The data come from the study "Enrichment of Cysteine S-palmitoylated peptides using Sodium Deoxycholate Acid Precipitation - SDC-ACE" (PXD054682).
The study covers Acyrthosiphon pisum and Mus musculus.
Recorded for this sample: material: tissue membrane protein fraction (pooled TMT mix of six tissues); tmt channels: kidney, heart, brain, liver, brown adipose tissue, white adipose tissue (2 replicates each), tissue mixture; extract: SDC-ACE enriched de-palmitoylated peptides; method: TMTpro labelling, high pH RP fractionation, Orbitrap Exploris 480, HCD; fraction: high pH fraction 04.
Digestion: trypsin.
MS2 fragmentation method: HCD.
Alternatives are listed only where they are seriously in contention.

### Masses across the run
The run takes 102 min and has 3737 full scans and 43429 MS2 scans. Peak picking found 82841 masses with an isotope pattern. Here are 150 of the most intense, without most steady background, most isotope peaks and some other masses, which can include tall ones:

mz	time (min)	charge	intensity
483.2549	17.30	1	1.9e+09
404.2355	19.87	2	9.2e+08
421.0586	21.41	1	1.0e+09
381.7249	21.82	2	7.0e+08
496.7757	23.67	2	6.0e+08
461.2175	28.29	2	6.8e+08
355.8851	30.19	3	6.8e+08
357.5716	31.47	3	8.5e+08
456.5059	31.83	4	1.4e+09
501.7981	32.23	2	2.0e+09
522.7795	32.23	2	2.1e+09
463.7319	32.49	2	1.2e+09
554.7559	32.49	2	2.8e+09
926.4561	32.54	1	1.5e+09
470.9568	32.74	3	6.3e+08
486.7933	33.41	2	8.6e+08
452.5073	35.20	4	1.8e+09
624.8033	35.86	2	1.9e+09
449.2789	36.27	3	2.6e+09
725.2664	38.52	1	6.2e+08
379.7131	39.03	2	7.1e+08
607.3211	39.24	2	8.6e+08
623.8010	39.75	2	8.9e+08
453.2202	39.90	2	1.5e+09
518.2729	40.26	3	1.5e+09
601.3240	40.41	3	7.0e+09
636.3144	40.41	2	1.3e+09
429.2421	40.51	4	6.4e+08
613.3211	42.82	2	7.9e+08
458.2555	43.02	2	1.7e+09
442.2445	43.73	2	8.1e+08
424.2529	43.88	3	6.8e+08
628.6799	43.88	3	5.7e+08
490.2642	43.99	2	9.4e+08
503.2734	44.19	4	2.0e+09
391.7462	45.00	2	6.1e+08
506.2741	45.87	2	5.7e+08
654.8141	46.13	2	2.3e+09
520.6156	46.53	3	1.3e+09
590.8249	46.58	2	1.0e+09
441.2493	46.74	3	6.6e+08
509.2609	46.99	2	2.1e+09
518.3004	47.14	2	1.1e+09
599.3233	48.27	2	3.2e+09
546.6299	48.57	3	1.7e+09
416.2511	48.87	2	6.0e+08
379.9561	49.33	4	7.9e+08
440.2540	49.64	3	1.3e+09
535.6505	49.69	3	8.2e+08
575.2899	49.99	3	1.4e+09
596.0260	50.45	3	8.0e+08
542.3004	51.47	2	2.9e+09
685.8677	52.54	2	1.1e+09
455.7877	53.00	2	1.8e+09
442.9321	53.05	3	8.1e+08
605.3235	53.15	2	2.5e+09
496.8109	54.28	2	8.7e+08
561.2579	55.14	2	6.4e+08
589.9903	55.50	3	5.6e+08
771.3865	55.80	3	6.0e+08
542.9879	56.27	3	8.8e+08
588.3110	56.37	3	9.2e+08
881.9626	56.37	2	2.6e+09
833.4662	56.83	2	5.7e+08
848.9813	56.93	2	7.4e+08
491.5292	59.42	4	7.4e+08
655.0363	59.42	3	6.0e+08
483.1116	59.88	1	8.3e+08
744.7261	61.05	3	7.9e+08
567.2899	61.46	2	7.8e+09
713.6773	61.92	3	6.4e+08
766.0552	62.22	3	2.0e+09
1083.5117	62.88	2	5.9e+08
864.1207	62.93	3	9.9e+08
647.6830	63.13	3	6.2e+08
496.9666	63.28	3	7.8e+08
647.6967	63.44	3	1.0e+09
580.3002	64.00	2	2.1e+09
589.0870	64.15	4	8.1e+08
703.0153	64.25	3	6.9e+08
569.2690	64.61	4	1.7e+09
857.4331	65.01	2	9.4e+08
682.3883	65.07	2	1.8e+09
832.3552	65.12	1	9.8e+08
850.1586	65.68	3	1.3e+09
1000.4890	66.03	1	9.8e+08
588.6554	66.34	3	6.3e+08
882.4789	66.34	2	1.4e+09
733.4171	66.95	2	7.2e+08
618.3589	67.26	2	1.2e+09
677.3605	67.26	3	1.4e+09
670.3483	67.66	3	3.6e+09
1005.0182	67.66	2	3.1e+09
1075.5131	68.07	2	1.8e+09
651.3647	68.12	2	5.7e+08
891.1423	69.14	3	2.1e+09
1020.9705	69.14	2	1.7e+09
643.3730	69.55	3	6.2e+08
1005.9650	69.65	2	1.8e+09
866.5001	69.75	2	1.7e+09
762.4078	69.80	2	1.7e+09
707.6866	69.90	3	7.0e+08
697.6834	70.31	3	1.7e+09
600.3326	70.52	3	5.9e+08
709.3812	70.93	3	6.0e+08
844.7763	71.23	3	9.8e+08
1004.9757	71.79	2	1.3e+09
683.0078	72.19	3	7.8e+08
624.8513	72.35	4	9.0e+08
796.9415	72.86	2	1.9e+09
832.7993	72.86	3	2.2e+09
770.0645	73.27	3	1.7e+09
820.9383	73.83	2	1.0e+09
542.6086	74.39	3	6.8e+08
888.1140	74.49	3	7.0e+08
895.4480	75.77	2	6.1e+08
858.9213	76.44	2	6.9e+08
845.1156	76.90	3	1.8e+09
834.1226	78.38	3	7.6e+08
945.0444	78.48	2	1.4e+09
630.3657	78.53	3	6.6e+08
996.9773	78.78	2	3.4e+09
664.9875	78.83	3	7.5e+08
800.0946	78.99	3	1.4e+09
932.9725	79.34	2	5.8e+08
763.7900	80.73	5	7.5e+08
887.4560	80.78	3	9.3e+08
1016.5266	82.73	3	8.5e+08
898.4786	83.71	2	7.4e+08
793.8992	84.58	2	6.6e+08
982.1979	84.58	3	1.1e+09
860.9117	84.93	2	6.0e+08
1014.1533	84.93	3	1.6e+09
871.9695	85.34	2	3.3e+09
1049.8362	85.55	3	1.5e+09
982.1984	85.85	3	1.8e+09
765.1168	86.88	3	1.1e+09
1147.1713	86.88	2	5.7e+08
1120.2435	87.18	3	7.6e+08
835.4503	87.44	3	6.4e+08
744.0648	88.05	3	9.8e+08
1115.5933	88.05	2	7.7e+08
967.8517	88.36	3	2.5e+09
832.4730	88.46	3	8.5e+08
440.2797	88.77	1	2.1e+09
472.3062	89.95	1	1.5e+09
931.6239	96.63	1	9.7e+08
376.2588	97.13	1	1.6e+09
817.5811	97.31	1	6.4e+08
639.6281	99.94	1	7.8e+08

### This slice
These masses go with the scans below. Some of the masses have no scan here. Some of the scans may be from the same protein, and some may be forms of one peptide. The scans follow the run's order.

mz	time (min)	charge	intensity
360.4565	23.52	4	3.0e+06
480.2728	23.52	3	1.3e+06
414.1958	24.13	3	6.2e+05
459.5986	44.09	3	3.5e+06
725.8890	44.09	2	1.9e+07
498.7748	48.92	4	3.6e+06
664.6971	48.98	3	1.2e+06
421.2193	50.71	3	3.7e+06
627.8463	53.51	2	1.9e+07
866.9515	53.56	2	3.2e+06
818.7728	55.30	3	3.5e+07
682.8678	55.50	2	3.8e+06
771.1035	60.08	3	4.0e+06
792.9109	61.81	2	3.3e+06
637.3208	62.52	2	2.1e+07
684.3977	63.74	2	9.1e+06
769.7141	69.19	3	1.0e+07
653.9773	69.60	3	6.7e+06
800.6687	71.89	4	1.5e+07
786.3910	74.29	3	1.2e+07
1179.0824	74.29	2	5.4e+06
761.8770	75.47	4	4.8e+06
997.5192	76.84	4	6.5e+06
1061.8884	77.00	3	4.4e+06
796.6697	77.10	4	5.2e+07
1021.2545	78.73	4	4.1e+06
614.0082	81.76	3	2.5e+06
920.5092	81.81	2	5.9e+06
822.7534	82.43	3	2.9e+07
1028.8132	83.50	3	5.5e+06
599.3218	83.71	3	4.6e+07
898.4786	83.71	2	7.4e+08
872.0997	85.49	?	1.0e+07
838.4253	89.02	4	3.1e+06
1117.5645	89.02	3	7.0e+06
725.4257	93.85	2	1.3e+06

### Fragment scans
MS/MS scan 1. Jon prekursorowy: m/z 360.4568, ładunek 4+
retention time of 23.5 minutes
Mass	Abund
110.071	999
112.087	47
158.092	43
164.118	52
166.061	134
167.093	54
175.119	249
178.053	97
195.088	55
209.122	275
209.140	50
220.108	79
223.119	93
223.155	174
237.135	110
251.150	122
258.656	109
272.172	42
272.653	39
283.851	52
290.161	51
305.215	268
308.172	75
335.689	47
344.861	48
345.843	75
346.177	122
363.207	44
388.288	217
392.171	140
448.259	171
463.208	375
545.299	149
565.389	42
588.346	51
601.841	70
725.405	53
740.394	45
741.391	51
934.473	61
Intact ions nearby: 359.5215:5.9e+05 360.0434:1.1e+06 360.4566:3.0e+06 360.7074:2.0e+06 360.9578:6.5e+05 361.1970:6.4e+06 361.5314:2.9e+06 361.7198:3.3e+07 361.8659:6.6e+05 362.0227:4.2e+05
Fragment annotation: y1 175.119, y3 392.171, y4 463.208, y5++ 448.259, y6+++ 344.861, y7++ 545.299, y8++ 601.841, y9++++ 335.689, b2 237.135, b5++ 272.653, y1-NH3 158.092, a2 209.140, int GH-CO 167.093, int GH 195.088, int HL-CO 223.155, int HL 251.150, int HLG 308.172, Imm-H 110.071, Imm-R-NH3 112.087, whole tag 305.215
Candidate peptides:
  VHLGHK(tmtpro)AGC(cam)R	0.99
From: Small ribosomal subunit protein uS2m (Mrps2, Q924T2)

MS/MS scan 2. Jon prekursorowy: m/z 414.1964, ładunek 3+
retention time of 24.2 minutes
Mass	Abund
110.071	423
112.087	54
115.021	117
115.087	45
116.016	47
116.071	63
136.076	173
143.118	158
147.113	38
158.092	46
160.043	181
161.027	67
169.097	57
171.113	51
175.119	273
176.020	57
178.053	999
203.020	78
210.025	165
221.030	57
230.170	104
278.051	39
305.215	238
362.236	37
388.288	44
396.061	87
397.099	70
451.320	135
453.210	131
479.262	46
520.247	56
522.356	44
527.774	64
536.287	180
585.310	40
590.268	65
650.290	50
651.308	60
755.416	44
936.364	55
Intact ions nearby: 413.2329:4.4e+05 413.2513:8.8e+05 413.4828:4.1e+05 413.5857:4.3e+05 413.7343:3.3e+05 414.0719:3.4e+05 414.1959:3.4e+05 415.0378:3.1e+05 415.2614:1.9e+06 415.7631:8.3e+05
Fragment annotation: y1 175.119, y3 453.210, y4 590.268, b1 362.236, b3 651.308, y1-NH3 158.092, Imm-H 110.071, Imm-R-NH3 112.087, Imm-Y 136.076, whole tag 305.215
Candidate peptides:
  (tmtpro)-GC(cam)EHYDR	0.95
From: RING finger and CHY zinc finger domain-containing protein 1 (Rchy1, Q9CR50)

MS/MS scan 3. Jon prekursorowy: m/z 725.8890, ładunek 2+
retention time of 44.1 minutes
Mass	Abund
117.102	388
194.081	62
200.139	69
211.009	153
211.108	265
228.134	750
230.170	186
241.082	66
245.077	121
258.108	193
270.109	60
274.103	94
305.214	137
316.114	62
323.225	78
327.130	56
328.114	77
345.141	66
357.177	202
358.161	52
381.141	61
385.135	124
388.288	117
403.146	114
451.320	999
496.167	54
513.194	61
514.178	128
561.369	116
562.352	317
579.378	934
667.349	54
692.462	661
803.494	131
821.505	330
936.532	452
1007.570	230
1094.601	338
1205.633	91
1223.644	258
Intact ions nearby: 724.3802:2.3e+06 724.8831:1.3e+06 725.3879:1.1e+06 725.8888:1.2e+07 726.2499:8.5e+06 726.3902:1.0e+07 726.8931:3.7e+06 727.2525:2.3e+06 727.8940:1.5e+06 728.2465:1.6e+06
Fragment annotation: y1 451.320, y2 579.378, y3 692.462, y4 821.505, y5 936.532, y6 1007.570, y7 1094.601, y8 1223.644, b2 228.134, b3 357.177, y2-H2O 561.369, y2-NH3 562.352, y4-H2O 803.494, y8-H2O 1205.633, y9-H2O++ 667.349, b2-NH3 211.108, a2 200.139, int DE 245.077, int QE 258.108, int SAD 274.103, int ADE 316.114, int QES-H2O 327.130, int QES 345.141, int DEL 358.161, int ESAD 403.146, whole tag 305.214
Candidate peptides:
  VQESADELQK(tmtpro)	0.99
From: ADP-ribosylation factor 5 (Arf5, P84084)

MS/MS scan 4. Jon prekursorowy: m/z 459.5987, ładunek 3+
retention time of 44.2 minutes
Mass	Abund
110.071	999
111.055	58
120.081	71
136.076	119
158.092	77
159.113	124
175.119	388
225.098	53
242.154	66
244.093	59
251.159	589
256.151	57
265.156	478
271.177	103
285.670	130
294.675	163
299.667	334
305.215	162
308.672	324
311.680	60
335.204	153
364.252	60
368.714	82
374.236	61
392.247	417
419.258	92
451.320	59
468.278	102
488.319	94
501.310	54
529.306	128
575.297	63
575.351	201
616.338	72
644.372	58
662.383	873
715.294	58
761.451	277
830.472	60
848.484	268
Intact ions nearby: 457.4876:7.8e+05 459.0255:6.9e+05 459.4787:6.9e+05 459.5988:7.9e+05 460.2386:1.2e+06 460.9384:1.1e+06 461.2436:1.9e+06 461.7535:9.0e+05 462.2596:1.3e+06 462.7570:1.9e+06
Fragment annotation: y1 175.119, y4 488.319, y5 575.351, y6 662.383, y7 761.451, y8 848.484, b1 392.247, b2 529.306, b2++ 265.156, b3 616.338, b3++ 308.672, y1-NH3 158.092, y2-NH3 271.177, y6-H2O 644.372, y8-H2O 830.472, b2-H2O++ 256.151, b3-H2O++ 299.667, a1 364.252, a2 501.310, int HS 225.098, Imm-H 110.071, whole tag 305.215
Candidate peptides:
  (tmtpro)-SHSVSSSILR	0.99
From: Serine/threonine-protein phosphatase 6 regulatory subunit 2 (Ppp6r2, Q8R3Q2)

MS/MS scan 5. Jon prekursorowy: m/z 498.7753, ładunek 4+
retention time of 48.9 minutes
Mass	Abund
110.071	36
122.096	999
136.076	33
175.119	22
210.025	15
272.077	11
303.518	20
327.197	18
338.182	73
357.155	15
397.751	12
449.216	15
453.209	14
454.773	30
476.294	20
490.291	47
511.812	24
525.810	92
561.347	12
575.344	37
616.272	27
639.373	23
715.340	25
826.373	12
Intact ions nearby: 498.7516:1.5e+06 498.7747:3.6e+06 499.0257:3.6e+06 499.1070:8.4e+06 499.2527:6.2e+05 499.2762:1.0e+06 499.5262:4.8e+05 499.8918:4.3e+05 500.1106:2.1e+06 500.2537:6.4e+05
Fragment annotation: y1 175.119, y2 338.182, y3 453.209, y4 616.272, y5 715.340, b4++ 397.751, b5++ 454.773, b5+++ 303.518, b6++ 490.291, b6+++ 327.197, b7++ 525.810, b8++ 575.344, b9++ 639.373, y6-NH3 826.373, Imm-H 110.071, Imm-Y 136.076
Candidate peptides:
  (tmtpro)-RVPHNAAVQVYDYR	0.99
From: Major vault protein (Mvp, Q9EQK5)

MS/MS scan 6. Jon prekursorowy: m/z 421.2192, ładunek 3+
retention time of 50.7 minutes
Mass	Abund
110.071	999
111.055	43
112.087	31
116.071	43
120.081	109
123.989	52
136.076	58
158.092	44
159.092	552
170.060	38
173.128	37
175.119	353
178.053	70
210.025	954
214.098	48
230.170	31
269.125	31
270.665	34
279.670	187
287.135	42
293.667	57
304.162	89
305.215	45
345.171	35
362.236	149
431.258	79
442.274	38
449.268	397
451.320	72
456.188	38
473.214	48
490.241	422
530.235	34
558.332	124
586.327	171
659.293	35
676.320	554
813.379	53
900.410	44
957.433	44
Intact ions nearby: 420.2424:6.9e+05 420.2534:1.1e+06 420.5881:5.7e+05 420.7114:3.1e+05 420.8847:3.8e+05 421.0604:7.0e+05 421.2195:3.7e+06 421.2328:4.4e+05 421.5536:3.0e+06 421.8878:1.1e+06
Fragment annotation: y1 175.119, y2 304.162, y3 490.241, y4 676.320, y5 813.379, y6 900.410, b1 362.236, b2 449.268, b3 586.327, b3++ 293.667, y1-NH3 158.092, y2-NH3 287.135, y3-NH3 473.214, y4-NH3 659.293, b2-H2O 431.258, a3 558.332, Imm-H 110.071, Imm-R-NH3 112.087, Imm-W 159.092, whole tag 305.215
Candidate peptides:
  (tmtpro)-GSHWWER	0.99
From: Very-long-chain (3R)-3-hydroxyacyl-CoA dehydratase 3 (Hacd3, Q8K2C9)

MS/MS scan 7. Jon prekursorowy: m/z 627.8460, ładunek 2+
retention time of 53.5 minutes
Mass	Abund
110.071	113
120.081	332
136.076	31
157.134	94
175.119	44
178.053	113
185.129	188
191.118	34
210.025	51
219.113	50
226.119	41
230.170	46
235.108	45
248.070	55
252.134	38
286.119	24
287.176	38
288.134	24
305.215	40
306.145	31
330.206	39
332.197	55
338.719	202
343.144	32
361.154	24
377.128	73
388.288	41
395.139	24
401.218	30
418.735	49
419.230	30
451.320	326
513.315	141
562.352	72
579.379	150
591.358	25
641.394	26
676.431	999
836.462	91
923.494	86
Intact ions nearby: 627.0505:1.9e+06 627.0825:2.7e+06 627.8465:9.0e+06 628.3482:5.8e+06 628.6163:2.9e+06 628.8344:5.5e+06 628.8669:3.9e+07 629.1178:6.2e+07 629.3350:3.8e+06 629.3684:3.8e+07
Fragment annotation: y1 451.320, y2 579.379, y3 676.431, y4 836.462, y4++ 418.735, y5 923.494, b2 185.129, b3 332.197, b4 419.230, y2-NH3 562.352, b4-H2O 401.218, a2 157.134, int AF-CO 191.118, int AF 219.113, int PQ 226.119, int FS 235.108, int SC(cam) 248.070, int AFS-H2O 288.134, int AFS 306.145, int FSC(cam)-H2O 377.128, int FSC(cam) 395.139, Imm-F 120.081, whole tag 305.215
Candidate peptides:
  IAFSC(cam)PQK(tmtpro)	0.99
From: Glyoxalase domain-containing protein 4 (Glod4, Q9CPV4)

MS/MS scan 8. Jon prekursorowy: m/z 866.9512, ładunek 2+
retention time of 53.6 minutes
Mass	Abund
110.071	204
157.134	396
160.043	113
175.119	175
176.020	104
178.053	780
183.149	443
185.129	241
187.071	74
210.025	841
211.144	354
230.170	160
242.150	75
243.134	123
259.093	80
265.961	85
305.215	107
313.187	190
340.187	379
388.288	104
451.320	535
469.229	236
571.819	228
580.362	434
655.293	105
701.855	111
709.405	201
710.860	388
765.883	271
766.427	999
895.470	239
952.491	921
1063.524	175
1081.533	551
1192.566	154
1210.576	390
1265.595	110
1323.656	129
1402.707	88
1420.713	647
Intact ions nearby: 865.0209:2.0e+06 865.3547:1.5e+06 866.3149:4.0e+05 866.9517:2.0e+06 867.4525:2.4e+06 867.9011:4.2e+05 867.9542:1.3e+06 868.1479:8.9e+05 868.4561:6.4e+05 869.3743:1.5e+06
Fragment annotation: y1 451.320, y2 580.362, y3 709.405, y4 766.427, y5 895.470, y6 952.491, y7 1081.533, y8 1210.576, y9 1323.656, y10 1420.713, y10++ 710.860, b2 185.129, b3 313.187, y7-H2O 1063.524, y8-H2O 1192.566, y10-H2O 1402.707, y10-H2O++ 701.855, y11-H2O++ 765.883, a2 157.134, int PL-CO 183.149, int EG 187.071, int PL 211.144, int LQ 242.150, int LE 243.134, int EE 259.093, int PLE 340.187, int PLEE 469.229, int PLEEGE 655.293, whole tag 305.215
Candidate peptides:
  ALQPLEEGEGEEK(tmtpro)	0.99
From: Major vault protein (Mvp, Q9EQK5)

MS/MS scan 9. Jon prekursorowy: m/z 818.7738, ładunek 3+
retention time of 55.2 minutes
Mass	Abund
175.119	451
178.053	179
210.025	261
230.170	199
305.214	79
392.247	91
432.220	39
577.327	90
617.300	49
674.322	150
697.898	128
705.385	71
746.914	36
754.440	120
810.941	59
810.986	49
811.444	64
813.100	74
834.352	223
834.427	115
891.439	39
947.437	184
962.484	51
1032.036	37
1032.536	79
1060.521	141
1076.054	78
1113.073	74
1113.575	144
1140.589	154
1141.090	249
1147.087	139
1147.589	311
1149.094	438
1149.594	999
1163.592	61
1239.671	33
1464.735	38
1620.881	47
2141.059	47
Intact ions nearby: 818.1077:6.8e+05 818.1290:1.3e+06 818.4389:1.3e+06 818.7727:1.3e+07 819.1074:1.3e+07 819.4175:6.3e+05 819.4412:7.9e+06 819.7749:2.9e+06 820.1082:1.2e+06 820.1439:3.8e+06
Fragment annotation: y1 175.119, y4 432.220, y7 617.300, y8 674.322, y9 834.352, y10 947.437, y11 1060.521, y12++ 746.914, y14 1620.881, y14++ 810.941, y18++ 1032.036, b1 392.247, b3 577.327, b4 705.385, b5 834.427, b7 962.484, b8++ 697.898, b9++ 754.440, b10++ 810.986, b18++ 1140.589, precursor-NH3+++ 813.100, whole tag 305.214, y14++ M+1 811.444, y18++ M+1 1032.536, b18++ M+1 1141.090
Candidate peptides:
  (tmtpro)-SGQQEGAK(tmtpro)LLC(cam)GGGAAADR	0.99
From: Aldehyde dehydrogenase, mitochondrial (Aldh2, P47738)

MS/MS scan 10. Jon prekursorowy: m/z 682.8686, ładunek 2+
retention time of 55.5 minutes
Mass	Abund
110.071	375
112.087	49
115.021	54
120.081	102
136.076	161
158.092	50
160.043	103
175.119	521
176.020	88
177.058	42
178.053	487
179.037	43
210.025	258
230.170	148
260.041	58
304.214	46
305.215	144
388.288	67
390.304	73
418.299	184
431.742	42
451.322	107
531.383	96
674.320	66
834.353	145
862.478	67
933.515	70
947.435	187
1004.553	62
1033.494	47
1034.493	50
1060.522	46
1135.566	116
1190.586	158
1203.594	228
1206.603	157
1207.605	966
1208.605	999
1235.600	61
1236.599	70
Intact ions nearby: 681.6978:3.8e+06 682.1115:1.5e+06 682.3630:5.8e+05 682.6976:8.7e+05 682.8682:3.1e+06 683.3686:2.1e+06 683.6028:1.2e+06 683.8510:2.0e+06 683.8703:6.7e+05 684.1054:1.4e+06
Relative to scan 9, the neutral mass is about 1089.58 Da lighter. Recurring here: that scan's y1, y8, y9 and y10.
Fragment annotation: y1 175.119, y8 674.320, y9 834.353, y10 947.435, b1 418.299, b2 531.383, b6 862.478, b7 933.515, b8 1004.553, y1-NH3 158.092, a1 390.304, Imm-R-NH3 112.087, whole tag 305.215
Candidate peptides:
  (tmtpro)-LLC(cam)GGGAAADR	0.99
From: Aldehyde dehydrogenase, mitochondrial (Aldh2, P47738)

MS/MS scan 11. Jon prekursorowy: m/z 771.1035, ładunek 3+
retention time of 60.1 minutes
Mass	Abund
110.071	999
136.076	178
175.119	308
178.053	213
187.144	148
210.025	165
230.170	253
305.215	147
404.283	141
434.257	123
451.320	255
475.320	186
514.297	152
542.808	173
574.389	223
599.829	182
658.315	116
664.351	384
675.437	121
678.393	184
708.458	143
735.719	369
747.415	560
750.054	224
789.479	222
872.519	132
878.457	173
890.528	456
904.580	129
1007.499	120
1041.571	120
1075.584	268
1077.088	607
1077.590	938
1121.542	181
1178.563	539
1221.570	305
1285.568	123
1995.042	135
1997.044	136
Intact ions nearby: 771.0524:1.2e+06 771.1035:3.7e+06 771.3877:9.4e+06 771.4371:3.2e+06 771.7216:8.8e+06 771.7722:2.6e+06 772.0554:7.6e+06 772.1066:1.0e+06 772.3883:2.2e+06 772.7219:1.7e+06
Fragment annotation: y1 451.320, y4 708.458, y6 904.580, b1 434.257, whole tag 305.215
Candidate peptides:
  (tmtpro)-EVETSLQRC(cam)PVTGVK(tmtpro)	0.90
From: Utrophin (Utrn, E9Q6R7)
Likely also present: (tmtpro)-VAVTGGTHGNEM(ox)C(cam)GVYLAR, charge 3, m/z 771.39; its peaks: y1 175.119, b2 475.320, b3 574.389, b4 675.437, y6 678.393, b6 789.479, b7 890.528, y11 1285.568

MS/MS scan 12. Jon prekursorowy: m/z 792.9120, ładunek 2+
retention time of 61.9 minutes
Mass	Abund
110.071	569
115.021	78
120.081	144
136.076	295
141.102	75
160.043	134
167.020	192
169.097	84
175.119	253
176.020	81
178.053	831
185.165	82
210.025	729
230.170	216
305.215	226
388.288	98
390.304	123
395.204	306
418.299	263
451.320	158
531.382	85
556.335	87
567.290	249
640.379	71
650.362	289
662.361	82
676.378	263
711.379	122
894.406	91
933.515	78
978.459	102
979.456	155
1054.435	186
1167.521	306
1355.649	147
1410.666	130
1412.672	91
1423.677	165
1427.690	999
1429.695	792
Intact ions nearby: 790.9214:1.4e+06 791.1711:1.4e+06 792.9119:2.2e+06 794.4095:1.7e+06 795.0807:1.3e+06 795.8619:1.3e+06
Relative to scan 10, this peptide measures about 220.09 Da heavier. Shared peaks include scan 10's b1, b2 and b7. Shifted by that mass: scan 10's y1 to 395.204 (y3 here), y8 to 894.406 (y10 here), y9 to 1054.435 (y11 here), y10 to 1167.521 (y12 here).
Fragment annotation: y3 395.204, y10 894.406, y11 1054.435, y12 1167.521, b1 418.299, b2 531.382, b7 933.515, a1 390.304, Imm-Y 136.076, whole tag 305.215
Candidate peptides:
  (tmtpro)-LLC(cam)GGGAAADRGY	0.85
From: Aldehyde dehydrogenase, mitochondrial (Aldh2, P47738)

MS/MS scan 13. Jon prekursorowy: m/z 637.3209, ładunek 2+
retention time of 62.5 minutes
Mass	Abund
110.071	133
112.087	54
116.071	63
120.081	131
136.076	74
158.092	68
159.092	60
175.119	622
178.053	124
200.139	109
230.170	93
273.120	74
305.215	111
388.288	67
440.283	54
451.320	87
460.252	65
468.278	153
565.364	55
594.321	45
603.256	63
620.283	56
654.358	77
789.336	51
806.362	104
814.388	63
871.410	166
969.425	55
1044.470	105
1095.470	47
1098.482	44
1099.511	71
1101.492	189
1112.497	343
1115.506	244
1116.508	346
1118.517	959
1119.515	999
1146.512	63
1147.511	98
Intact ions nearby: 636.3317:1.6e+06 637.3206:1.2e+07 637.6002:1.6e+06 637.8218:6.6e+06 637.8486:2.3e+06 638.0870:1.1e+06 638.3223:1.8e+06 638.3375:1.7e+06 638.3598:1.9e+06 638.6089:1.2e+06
Fragment annotation: y1 175.119, y4 460.252, y5 620.283, y6 806.362, b1 468.278, b2 654.358, b3 814.388, b4 871.410, b6 1099.511, y1-NH3 158.092, y2-NH3 273.120, y5-NH3 603.256, y6-NH3 789.336, a1 440.283, Imm-R-NH3 112.087, Imm-Y 136.076, Imm-W 159.092, whole tag 305.215
Candidate peptides:
  (tmtpro)-YWC(cam)GIDR	0.99
From: CMRF35-like molecule 9 (Cd300lg, Q1ERP8)

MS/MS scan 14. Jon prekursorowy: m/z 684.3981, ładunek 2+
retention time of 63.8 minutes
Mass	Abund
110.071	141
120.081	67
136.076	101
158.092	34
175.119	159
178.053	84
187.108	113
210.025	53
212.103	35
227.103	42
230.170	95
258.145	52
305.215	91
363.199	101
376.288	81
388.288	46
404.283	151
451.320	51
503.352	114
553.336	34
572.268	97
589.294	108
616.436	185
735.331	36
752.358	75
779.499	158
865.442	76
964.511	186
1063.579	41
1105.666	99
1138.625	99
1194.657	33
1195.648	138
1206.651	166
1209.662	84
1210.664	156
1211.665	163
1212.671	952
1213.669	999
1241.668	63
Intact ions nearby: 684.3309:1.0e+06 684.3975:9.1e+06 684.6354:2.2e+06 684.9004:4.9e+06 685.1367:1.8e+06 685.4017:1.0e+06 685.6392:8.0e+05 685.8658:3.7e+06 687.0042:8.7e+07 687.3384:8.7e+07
Fragment annotation: y1 175.119, y3 363.199, y5 589.294, y6 752.358, y7 865.442, y8 964.511, b1 404.283, b2 503.352, b3 616.436, b4 779.499, y1-NH3 158.092, y5-NH3 572.268, y6-NH3 735.331, a1 376.288, Imm-Y 136.076, whole tag 305.215
Candidate peptides:
  (tmtpro)-VVLYPETSR	0.99
From: Torsin-4A (Tor4a, Q8BH02)

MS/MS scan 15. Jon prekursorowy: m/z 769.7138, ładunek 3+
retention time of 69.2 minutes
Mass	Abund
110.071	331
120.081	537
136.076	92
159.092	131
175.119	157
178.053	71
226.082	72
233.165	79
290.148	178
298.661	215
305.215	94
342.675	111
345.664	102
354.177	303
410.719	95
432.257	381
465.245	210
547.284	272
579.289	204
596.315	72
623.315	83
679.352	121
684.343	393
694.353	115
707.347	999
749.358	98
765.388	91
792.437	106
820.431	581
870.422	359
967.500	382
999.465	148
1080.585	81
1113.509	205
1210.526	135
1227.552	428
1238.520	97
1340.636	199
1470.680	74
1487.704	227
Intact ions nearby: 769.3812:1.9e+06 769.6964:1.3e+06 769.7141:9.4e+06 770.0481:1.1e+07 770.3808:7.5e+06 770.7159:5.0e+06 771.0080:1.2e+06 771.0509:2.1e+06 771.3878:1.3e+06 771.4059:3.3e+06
Fragment annotation: y1 175.119, y4 432.257, y5 547.284, y6 684.343, y6++ 342.675, y7 870.422, y8 999.465, y9 1113.509, y10 1227.552, y11 1340.636, y12 1487.704, b1 465.245, b2 579.289, b3 707.347, b4 820.431, b5 967.500, b6 1080.585, y10-NH3 1210.526, y12-NH3 1470.680, a3 679.352, a4 792.437, Imm-H 110.071, Imm-F 120.081, Imm-W 159.092, whole tag 305.215
Candidate peptides:
  (tmtpro)-C(cam)NQIFINNEWHDAVSR	0.99
From: Aldehyde dehydrogenase, mitochondrial (Aldh2, P47738)

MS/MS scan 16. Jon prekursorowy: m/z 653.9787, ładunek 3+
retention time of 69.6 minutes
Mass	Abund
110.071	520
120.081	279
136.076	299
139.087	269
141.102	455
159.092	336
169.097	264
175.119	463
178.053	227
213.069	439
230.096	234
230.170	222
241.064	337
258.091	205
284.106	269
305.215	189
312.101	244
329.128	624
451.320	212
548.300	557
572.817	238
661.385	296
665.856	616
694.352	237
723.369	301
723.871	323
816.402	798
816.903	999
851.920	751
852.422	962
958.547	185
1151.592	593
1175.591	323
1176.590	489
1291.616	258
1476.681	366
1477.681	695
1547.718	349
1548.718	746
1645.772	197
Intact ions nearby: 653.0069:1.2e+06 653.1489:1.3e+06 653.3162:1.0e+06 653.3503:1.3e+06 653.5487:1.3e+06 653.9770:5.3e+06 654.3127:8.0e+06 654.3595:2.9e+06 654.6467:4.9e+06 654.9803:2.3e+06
Fragment annotation: y1 175.119, y5 958.547, y6++ 572.817, y7++ 665.856, y8++ 723.369, y10++ 816.402, y11++ 851.920, b2 258.091, b3 329.128, a2 230.096, Imm-Y 136.076, Imm-W 159.092, whole tag 305.215, y8++ M+1 723.871, y10++ M+1 816.903, y11++ M+1 852.422
Candidate peptides:
  C(cam)PAGEDWWYMGK(tmtpro)R	0.99
From: Meprin A subunit beta (Mep1b, Q61847)

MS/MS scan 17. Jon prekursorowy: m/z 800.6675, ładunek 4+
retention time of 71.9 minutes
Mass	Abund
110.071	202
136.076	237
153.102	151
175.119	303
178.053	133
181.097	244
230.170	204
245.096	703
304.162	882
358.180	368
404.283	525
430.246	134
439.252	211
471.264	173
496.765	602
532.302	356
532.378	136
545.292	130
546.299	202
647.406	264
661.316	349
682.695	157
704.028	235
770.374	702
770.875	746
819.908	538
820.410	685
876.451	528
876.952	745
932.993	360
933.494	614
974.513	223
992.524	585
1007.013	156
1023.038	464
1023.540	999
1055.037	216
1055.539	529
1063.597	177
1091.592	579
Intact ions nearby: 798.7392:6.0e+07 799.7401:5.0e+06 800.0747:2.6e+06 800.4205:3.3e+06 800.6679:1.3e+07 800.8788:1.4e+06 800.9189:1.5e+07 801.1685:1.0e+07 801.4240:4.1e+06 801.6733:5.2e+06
Fragment annotation: y1 175.119, y2 304.162, y5 661.316, y10++ 770.374, y11++ 819.908, y12++ 876.451, y13++ 932.993, y15++ 1055.037, b2 532.378, b3 647.406, b5++ 439.252, b6 992.524, b6++ 496.765, b7 1091.592, b7++ 546.299, y15-CH4SO++ 1023.038, b5-H2O++ 430.246, b6-H2O 974.513, a7 1063.597, int PM(ox) 245.096, int PM(ox)I 358.180, int PM(ox)IL 471.264, y10++ M+1 770.875, y11++ M+1 820.410, y12++ M+1 876.952, y13++ M+1 933.494, y15-CH4SO++ M+1 1023.540, y15++ M+1 1055.539
Candidate peptides:
  VK(tmtpro)DTEDVPM(ox)ILVGNK(tmtpro)C(cam)DLEDER	0.85
  VK(tmtpro)DTEDVP(ox)MILVGNK(tmtpro)C(cam)DLEDER	0.10
Too few site-determining ions to place the modification firmly.
From: Ras-related protein Rap-1A (Rap1a, P62835)

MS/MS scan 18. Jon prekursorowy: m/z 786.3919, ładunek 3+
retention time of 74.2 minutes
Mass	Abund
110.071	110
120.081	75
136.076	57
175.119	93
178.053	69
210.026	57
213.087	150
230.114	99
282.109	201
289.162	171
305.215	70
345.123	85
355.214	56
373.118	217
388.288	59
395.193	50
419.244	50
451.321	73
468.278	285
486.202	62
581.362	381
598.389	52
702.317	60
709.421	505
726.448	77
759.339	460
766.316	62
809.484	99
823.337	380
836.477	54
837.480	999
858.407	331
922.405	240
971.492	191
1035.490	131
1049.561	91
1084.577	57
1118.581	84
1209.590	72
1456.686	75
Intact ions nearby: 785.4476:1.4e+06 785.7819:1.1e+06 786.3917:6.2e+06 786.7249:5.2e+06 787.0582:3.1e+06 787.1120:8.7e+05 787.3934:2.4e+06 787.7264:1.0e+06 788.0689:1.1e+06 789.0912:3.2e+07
Fragment annotation: y1 175.119, y2 289.162, y6 766.316, y7 823.337, y8 922.405, y9 1035.490, b1 468.278, b2 581.362, b3 709.421, b4 837.480, b6 1049.561, b7 1209.590, y6-CH4SO 702.317, y7-CH4SO 759.339, y8-CH4SO 858.407, y9-CH4SO 971.492, y10-CH4SO 1084.577, y13-CH4SO 1456.686, a4 809.484, int PD 213.087, int PDC(cam) 373.118, int PDC(cam)L 486.202, Imm-Y 136.076, whole tag 305.215
Candidate peptides:
  (tmtpro)-YLQQPDC(cam)LLVGTNM(ox)DNR	0.99
From: Glycerol-3-phosphate phosphatase (Pgp, Q8CHP8)

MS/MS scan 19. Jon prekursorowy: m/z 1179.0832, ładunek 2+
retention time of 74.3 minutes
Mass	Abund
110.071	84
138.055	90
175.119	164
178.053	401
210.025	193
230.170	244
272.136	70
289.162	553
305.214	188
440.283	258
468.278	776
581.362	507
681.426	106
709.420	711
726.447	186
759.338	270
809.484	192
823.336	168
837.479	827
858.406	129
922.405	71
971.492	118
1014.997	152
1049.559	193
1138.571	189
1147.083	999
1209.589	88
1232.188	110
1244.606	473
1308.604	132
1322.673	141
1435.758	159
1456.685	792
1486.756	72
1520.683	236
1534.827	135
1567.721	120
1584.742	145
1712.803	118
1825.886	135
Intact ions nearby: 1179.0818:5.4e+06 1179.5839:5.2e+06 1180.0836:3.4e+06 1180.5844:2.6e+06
Same neutral mass as scan 18, at another charge and at about the same time. The peaks in common include scan 18's b3, b4, b6, b7, y1, y2, y7 and y8.
Fragment annotation: y1 175.119, y2 289.162, y7 823.336, y8 922.405, y11 1308.604, y13 1520.683, b1 468.278, b2 581.362, b3 709.420, b4 837.479, b6 1049.559, b7 1209.589, b8 1322.673, b9 1435.758, b10 1534.827, y2-NH3 272.136, y7-CH4SO 759.338, y8-CH4SO 858.406, y9-CH4SO 971.492, y11-CH4SO 1244.606, y13-CH4SO 1456.685, y14-CH4SO 1584.742, y15-CH4SO 1712.803, y16-CH4SO 1825.886, a1 440.283, a3 681.426, a4 809.484, precursor-CH4SO++ 1147.083, whole tag 305.214
Candidate peptides:
  (tmtpro)-YLQQPDC(cam)LLVGTNM(ox)DNR	0.99
From: Glycerol-3-phosphate phosphatase (Pgp, Q8CHP8)

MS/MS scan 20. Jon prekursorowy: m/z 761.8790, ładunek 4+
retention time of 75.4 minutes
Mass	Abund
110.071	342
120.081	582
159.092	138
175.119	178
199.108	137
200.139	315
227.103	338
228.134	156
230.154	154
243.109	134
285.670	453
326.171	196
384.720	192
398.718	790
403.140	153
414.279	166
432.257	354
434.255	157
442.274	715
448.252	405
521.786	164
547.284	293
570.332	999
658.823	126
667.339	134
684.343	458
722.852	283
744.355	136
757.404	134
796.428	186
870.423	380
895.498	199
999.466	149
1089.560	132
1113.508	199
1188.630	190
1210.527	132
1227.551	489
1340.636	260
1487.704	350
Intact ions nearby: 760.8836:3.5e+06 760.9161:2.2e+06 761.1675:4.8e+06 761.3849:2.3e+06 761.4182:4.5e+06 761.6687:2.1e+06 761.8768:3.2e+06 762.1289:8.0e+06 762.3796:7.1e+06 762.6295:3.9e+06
Against scan 15, this peptide measures about 737.37 Da heavier. The peaks in common include scan 15's y5, y6, y7, y8, y9, y10, y11 and y12.
Fragment annotation: y1 175.119, y4 432.257, y5 547.284, y6 684.343, y7 870.423, y8 999.466, y9 1113.508, y10 1227.551, y11 1340.636, y12 1487.704, y12++ 744.355, b1 442.274, b2 570.332, b2++ 285.670, b4 796.428, b4++ 398.718, b5 895.498, b5++ 448.252, b6++ 521.786, b8++ 658.823, b9++ 722.852, y10-NH3 1210.527, a1 414.279, int PE-CO 199.108, int IN-CO 200.139, int PE 227.103, int IN 228.134, int NQ 243.109, int PEV 326.171, int C(cam)NQ 403.140, Imm-H 110.071, Imm-F 120.081, Imm-W 159.092
Candidate peptides:
  (tmtpro)-HQPEVFC(cam)NQIFINNEWHDAVSR	0.99
From: Aldehyde dehydrogenase, mitochondrial (Aldh2, P47738)

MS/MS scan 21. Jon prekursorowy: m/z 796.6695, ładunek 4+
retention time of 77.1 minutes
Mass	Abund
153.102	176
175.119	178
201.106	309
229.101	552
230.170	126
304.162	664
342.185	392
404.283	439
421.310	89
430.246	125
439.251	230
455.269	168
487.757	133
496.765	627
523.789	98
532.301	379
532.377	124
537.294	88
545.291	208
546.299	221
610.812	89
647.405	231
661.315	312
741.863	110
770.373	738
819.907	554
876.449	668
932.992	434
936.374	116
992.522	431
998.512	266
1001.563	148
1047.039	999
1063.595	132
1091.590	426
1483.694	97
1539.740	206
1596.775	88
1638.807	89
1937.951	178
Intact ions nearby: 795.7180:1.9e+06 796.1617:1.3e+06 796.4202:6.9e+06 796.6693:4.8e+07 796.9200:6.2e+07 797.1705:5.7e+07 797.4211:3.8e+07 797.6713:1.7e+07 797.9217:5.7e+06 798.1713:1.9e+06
Compared with scan 17, the neutral mass is about 15.99 Da lighter. Shared peaks include scan 17's b7++, y1, y2, y5, y10++, y11++, y12++ and y13++. Shifted by that mass, divided by the ion's charge: scan 17's y15++ to 1047.039.
Fragment annotation: y1 175.119, y2 304.162, y5 661.315, y7 936.374, y9++ 741.863, y10 1539.740, y10++ 770.373, y11 1638.807, y11++ 819.907, y12++ 876.449, y13++ 932.992, y14++ 998.512, y15++ 1047.039, b2 532.377, b3 647.405, b5++ 439.251, b6 992.522, b6++ 496.765, b7 1091.590, b7++ 546.299, b5-H2O++ 430.246, b6-H2O++ 487.757, b7-H2O++ 537.294, a7 1063.595, int PM-CO 201.106, int PM 229.101, int PMI 342.185, int PMIL 455.269
Candidate peptides:
  VK(tmtpro)DTEDVPMILVGNK(tmtpro)C(cam)DLEDER	0.99
From: Ras-related protein Rap-1A (Rap1a, P62835)

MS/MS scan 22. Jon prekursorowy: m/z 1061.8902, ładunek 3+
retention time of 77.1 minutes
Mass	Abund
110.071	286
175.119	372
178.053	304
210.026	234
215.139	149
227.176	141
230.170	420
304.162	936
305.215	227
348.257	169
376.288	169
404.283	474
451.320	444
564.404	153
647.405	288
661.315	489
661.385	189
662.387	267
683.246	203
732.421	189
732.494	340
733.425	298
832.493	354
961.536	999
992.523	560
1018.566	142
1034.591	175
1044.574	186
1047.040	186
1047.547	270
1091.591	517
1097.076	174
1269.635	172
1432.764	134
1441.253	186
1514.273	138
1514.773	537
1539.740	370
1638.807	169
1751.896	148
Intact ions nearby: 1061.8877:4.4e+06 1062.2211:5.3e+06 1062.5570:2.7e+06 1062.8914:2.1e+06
Same neutral mass as scan 21, at another charge and at about the same time. Recurring here: that scan's b6, b7, y1, y2, y5, y10, y11 and y15++.
Fragment annotation: y1 175.119, y2 304.162, y5 661.315, y10 1539.740, y11 1638.807, y12 1751.896, y15++ 1047.040, b3 647.405, b6 992.523, b7 1091.591, b10 1432.764, whole tag 305.215, y15++ M+1 1047.547
Candidate peptides:
  VK(tmtpro)DTEDVPMILVGNK(tmtpro)C(cam)DLEDER	0.90
From: Ras-related protein Rap-1A (Rap1a, P62835)

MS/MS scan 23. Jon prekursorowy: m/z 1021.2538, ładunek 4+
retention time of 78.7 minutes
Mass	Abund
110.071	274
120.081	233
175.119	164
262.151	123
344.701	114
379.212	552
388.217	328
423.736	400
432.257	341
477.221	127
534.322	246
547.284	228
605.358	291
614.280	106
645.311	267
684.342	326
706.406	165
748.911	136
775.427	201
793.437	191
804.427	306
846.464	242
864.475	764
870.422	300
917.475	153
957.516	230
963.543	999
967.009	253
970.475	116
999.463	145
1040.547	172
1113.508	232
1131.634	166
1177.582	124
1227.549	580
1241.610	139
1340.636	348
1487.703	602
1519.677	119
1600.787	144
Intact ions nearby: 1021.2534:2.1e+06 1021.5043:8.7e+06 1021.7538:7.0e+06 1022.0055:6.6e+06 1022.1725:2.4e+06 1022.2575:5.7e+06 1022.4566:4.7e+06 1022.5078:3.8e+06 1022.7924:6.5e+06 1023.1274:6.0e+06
Relative to scan 20, this peptide measures about 1037.50 Da heavier. The peaks in common include that scan's y5, y6, y7, y8, y9, y10, y11 and y12. Shifted by that mass, divided by the ion's charge: scan 20's b2++ to 804.427 (b14++ here), b4++ to 917.475 (b16++ here), b5++ to 967.009 (b17++ here), b6++ to 1040.547 (b18++ here), b8++ to 1177.582 (b20++ here).
Fragment annotation: y1 175.119, y2 262.151, y4 432.257, y5 547.284, y6 684.342, y7 870.422, y8 999.463, y9 1113.508, y10 1227.549, y10++ 614.280, y11 1340.636, y12 1487.703, y13 1600.787, b3 534.322, b4 605.358, b5 706.406, b6 793.437, b7 864.475, b8 963.543, b10 1131.634, b14++ 804.427, b16++ 917.475, b17++ 967.009, b18++ 1040.547, b20++ 1177.582, b21++ 1241.610, b6-H2O 775.427, b7-H2O 846.464, int PNHQ 477.221, int PAPNHQ 645.311, Imm-H 110.071, Imm-F 120.081
Candidate peptides:
  (tmtpro)-SAAATSAVPAPNHQPEVFC(cam)NQIFINNEWHDAVSR	0.99
From: Aldehyde dehydrogenase, mitochondrial (Aldh2, P47738)

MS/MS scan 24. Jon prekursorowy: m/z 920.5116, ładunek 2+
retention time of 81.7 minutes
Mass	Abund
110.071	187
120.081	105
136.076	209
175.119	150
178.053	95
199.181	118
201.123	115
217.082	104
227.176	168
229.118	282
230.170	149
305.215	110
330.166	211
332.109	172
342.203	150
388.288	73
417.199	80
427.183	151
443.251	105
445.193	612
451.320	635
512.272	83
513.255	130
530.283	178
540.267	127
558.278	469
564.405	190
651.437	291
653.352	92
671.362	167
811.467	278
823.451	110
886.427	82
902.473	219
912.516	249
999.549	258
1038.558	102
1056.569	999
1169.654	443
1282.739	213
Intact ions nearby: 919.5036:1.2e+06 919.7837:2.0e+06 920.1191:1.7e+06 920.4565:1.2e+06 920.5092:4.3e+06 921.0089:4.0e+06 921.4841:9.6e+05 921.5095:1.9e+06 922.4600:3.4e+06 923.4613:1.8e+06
Fragment annotation: y1 451.320, y2 564.405, y3 651.437, y4 811.467, y5 912.516, y6 999.549, y7 1056.569, y8 1169.654, y9 1282.739, b2 229.118, b3 330.166, b4 445.193, b5 558.278, b6 671.362, y7-H2O 1038.558, b4-H2O 427.183, b5-H2O 540.267, b6-H2O 653.352, b8-H2O 823.451, a2 201.123, a4 417.199, a5 530.283, int IL-CO 199.181, int DT 217.082, int IL 227.176, int DTD 332.109, int DIL 342.203, int TDIL 443.251, whole tag 305.215
Candidate peptides:
  LDTDILLGSTC(cam)SLK(tmtpro)	0.99
From: Glycerol-3-phosphate phosphatase (Pgp, Q8CHP8)

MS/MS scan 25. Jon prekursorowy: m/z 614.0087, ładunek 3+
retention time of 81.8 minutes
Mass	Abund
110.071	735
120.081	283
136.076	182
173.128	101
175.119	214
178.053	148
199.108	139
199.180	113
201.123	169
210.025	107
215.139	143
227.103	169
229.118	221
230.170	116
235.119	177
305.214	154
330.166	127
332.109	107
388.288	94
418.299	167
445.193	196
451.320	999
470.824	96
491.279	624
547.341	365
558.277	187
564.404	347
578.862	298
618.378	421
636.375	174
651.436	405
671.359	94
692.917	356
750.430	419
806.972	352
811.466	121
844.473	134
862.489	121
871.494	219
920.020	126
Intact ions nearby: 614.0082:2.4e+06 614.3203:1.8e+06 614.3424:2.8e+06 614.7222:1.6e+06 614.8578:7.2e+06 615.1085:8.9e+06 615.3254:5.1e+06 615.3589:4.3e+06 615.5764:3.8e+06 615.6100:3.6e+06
The same neutral mass as scan 24, at another charge and at about the same time. Recurring here: scan 24's b3, b4, b5, b6, y1, y2, y3 and y4.
Fragment annotation: y1 451.320, y2 564.404, y3 651.436, y4 811.466, b2 229.118, b3 330.166, b4 445.193, b5 558.277, b6 671.359, a2 201.123, int DTD 332.109, whole tag 305.214
Candidate peptides:
  LDTDILLGSTC(cam)SLK(tmtpro)	0.99
From: Glycerol-3-phosphate phosphatase (Pgp, Q8CHP8)

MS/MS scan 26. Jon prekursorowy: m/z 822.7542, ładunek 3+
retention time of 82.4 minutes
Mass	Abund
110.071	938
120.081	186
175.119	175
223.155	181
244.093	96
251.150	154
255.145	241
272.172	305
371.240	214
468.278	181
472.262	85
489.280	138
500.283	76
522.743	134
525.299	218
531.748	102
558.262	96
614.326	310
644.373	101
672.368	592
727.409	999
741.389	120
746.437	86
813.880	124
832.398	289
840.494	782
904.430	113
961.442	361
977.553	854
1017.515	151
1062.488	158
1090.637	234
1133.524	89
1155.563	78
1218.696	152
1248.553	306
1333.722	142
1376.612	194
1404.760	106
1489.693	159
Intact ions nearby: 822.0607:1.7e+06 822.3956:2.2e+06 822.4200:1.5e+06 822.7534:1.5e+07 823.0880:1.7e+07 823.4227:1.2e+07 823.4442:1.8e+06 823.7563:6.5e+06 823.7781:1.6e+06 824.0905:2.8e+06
Fragment annotation: y1 175.119, y2 272.172, y3 371.240, y4 500.283, y5 614.326, y6 727.409, y7 840.494, y8 977.553, y8++ 489.280, y9 1090.637, y10 1218.696, y11 1333.722, y12 1404.760, b1 468.278, b2 525.299, b3 672.368, b4 832.398, b5 961.442, b6 1062.488, b7 1133.524, b8 1248.553, b9 1376.612, b10 1489.693, b11++ 813.880, y2-NH3 255.145, a3 644.373, int LH-CO 223.155, int DQ 244.093, int LH 251.150, Imm-H 110.071, Imm-F 120.081
Candidate peptides:
  (tmtpro)-YGFC(cam)ETADQLHILNEVPR	0.99
From: Complement component C8 gamma chain (C8g, Q8VCG4)

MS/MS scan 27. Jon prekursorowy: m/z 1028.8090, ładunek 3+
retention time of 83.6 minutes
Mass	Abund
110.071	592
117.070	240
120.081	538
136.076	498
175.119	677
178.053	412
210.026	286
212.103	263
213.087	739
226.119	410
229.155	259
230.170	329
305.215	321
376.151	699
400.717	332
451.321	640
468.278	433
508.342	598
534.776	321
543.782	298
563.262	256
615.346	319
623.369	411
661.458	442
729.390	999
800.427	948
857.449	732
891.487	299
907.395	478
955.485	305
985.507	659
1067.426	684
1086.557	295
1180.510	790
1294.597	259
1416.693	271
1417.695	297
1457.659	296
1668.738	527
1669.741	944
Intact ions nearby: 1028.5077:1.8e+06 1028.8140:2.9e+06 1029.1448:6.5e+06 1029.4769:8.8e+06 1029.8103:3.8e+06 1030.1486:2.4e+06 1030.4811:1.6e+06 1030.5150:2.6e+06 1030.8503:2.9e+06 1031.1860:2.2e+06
Fragment annotation: y1 175.119, y4 563.262, y7 907.395, y8 1067.426, y9 1180.510, y13 1668.738, b1 468.278, b2 615.346, b3 729.390, b4 800.427, b5 857.449, b6 985.507, b7 1086.557, b10 1416.693, int PD 213.087, int PDY 376.151, Imm-F 120.081, Imm-Y 136.076, whole tag 305.215, b10 M+1 1417.695, y13 M+1 1669.741
Candidate peptides:
  (tmtpro)-YFNAGQTC(cam)VAPDYILC(cam)SQEMQER	0.99
From: Aldehyde dehydrogenase family 3 member B2 (Aldh3b2, E9Q3E1) (or a close relative)

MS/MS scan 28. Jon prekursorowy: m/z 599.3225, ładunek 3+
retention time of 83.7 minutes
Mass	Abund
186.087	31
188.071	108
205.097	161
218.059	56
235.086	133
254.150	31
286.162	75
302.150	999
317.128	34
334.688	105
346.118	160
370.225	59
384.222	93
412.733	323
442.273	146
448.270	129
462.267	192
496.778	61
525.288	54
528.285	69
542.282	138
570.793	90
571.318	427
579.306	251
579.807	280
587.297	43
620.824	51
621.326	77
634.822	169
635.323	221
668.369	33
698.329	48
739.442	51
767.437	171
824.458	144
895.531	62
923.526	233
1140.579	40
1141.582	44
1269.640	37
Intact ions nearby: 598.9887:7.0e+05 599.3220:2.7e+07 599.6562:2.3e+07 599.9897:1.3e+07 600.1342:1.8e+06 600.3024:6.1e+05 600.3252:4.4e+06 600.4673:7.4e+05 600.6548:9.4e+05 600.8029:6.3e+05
Fragment annotation: y1 205.097, y2 302.150, b1 442.273, b2 571.318, b2++ 286.162, b3 668.369, b3++ 334.688, b4 767.437, b4++ 384.222, b5 824.458, b5++ 412.733, b6 923.526, b6++ 462.267, b7++ 542.282, b8 1140.579, b8++ 570.793, b9++ 634.822, a4 739.442, a6 895.531, int GQ 186.087, int C(cam)G 218.059, int PVG 254.150, int GVC(cam) 317.128, int C(cam)GQ 346.118, b9++ M+1 635.323, b8 M+1 1141.582
Candidate peptides:
  (tmtpro)-HEPVGVC(cam)GQIIPW	0.99
From: Aldehyde dehydrogenase, mitochondrial (Aldh2, P47738) (or a close relative)

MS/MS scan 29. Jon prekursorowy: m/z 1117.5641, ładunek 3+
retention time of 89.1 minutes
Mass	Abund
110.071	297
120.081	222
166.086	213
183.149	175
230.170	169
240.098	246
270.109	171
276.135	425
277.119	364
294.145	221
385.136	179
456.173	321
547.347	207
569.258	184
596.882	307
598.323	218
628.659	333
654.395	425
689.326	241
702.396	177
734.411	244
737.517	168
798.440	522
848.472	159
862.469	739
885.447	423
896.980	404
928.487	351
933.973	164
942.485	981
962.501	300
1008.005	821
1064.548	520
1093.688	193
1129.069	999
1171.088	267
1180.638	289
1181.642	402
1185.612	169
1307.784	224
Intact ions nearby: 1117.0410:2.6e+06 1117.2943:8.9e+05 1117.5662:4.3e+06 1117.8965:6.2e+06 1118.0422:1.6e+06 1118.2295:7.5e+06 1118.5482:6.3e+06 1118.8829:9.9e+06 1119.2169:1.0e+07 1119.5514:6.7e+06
Fragment annotation: y1 166.086, y2 294.145, b1 737.517, b4 1093.688, b4++ 547.347, b5++ 596.882, b6 1307.784, b6++ 654.395, b7++ 734.411, b8++ 798.440, b9++ 862.469, b10++ 942.485, b11++ 1008.005, b12++ 1064.548, b13++ 1129.069, b14++ 1185.612, y2-H2O 276.135, y2-NH3 277.119, b10-NH3++ 933.973, Imm-F 120.081
Candidate peptides:
  (tmtpro)-K(tmtpro)QVEVDC(cam)QQC(cam)MLEILDTAGTEQF	0.99
From: Ras-related protein Rap-1A (Rap1a, P62835)

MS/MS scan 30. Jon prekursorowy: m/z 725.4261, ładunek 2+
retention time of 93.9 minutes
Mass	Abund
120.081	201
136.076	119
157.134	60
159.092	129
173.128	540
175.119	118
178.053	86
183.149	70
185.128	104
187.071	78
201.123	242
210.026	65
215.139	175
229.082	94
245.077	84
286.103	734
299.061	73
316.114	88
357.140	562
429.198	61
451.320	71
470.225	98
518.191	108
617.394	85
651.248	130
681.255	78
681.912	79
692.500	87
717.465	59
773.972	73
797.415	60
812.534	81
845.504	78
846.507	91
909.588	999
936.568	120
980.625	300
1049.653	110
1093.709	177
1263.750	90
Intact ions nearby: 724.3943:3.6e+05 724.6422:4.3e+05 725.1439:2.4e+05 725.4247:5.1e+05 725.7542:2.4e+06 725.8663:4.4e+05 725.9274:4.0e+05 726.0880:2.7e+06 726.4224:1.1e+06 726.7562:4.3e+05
Fragment annotation: y1 175.119, y7 812.534, y8 909.588, y9 980.625, y10 1093.709, b2 229.082, b3 286.103, b4 357.140, b5 470.225, int AL-CO 157.134, int AL 185.128, int EG 187.071
Candidate peptides:
  (ac)-GEGALAPGLQLLLR	0.99
From: Ankyrin repeat and SAM domain-containing protein 6 (Anks6, Q6GQX6)

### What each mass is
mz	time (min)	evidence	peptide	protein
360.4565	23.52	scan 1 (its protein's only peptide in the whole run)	VHLGHK(tmtpro)AGC(cam)R	Mrps2 (rests on one peptide)
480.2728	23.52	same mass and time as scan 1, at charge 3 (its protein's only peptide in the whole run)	VHLGHK(tmtpro)AGC(cam)R	Mrps2 (rests on one peptide)
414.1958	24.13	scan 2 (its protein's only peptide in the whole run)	(tmtpro)-GC(cam)EHYDR	Rchy1 (rests on one peptide)
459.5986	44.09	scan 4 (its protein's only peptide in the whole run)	(tmtpro)-SHSVSSSILR	Ppp6r2 (rests on one peptide)
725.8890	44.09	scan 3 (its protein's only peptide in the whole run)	VQESADELQK(tmtpro)	Arf5 (rests on one peptide)
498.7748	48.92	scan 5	(tmtpro)-RVPHNAAVQVYDYR	Mvp
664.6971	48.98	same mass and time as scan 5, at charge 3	(tmtpro)-RVPHNAAVQVYDYR	Mvp
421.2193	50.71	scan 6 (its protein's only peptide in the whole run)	(tmtpro)-GSHWWER	Hacd3 (rests on one peptide)
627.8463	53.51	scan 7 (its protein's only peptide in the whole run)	IAFSC(cam)PQK(tmtpro)	Glod4 (rests on one peptide)
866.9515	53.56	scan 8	ALQPLEEGEGEEK(tmtpro)	Mvp
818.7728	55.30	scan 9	(tmtpro)-SGQQEGAK(tmtpro)LLC(cam)GGGAAADR	Aldh2
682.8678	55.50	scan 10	(tmtpro)-LLC(cam)GGGAAADR	Aldh2
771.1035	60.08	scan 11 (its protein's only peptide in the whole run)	(tmtpro)-EVETSLQRC(cam)PVTGVK(tmtpro)	Utrn (rests on one peptide)
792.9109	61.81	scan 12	(tmtpro)-LLC(cam)GGGAAADRGY	Aldh2
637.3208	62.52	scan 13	(tmtpro)-YWC(cam)GIDR	Cd300lg
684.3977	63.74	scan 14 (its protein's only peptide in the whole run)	(tmtpro)-VVLYPETSR	Tor4a (rests on one peptide)
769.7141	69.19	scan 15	(tmtpro)-C(cam)NQIFINNEWHDAVSR	Aldh2
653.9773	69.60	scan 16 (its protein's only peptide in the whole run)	C(cam)PAGEDWWYMGK(tmtpro)R	Mep1b (rests on one peptide)
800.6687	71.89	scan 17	VK(tmtpro)DTEDVPM(ox)ILVGNK(tmtpro)C(cam)DLEDER (site uncertain)	Rap1a
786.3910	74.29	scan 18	(tmtpro)-YLQQPDC(cam)LLVGTNM(ox)DNR	Pgp
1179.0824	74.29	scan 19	(tmtpro)-YLQQPDC(cam)LLVGTNM(ox)DNR	Pgp
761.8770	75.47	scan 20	(tmtpro)-HQPEVFC(cam)NQIFINNEWHDAVSR	Aldh2
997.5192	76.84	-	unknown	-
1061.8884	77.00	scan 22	VK(tmtpro)DTEDVPMILVGNK(tmtpro)C(cam)DLEDER	Rap1a
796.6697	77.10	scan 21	VK(tmtpro)DTEDVPMILVGNK(tmtpro)C(cam)DLEDER	Rap1a
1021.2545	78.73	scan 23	(tmtpro)-SAAATSAVPAPNHQPEVFC(cam)NQIFINNEWHDAVSR	Aldh2
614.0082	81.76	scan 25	LDTDILLGSTC(cam)SLK(tmtpro)	Pgp
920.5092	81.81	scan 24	LDTDILLGSTC(cam)SLK(tmtpro)	Pgp
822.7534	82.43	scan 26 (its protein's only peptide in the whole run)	(tmtpro)-YGFC(cam)ETADQLHILNEVPR	C8g (rests on one peptide)
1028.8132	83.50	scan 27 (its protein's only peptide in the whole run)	(tmtpro)-YFNAGQTC(cam)VAPDYILC(cam)SQEMQER	Aldh3b2 (or a close relative) (rests on one peptide)
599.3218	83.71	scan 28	(tmtpro)-HEPVGVC(cam)GQIIPW	Aldh2 (or a close relative)
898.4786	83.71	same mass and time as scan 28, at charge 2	(tmtpro)-HEPVGVC(cam)GQIIPW	Aldh2 (or a close relative)
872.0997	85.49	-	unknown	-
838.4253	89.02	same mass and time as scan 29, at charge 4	(tmtpro)-K(tmtpro)QVEVDC(cam)QQC(cam)MLEILDTAGTEQF	Rap1a
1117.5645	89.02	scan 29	(tmtpro)-K(tmtpro)QVEVDC(cam)QQC(cam)MLEILDTAGTEQF	Rap1a
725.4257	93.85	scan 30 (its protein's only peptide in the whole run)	(ac)-GEGALAPGLQLLLR	Anks6 (rests on one peptide)

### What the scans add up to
- Scans 5 and 8: 2 peptides of Major vault protein (Mvp, Q9EQK5). These scans cover residues 336-348 and 461-474 of its 861 residues.
- Scans 9, 10, 12, 15, 20, 23 and 28: 7 peptides of Aldehyde dehydrogenase, mitochondrial (Aldh2, P47738). These scans cover residues 20-53, 175-187 and 378-398 of its 519 residues. 1 of the peptides could also come from a close relative.
- Scans 17, 21, 22 and 29: 2 peptides of Ras-related protein Rap-1A (Rap1a, P62835). These scans cover residues 42-64 and 103-124 of its 184 residues.
- Scans 18, 19, 24 and 25: 2 peptides of Glycerol-3-phosphate phosphatase (Pgp, Q8CHP8). These scans cover residues 187-203 and 262-275 of its 321 residues.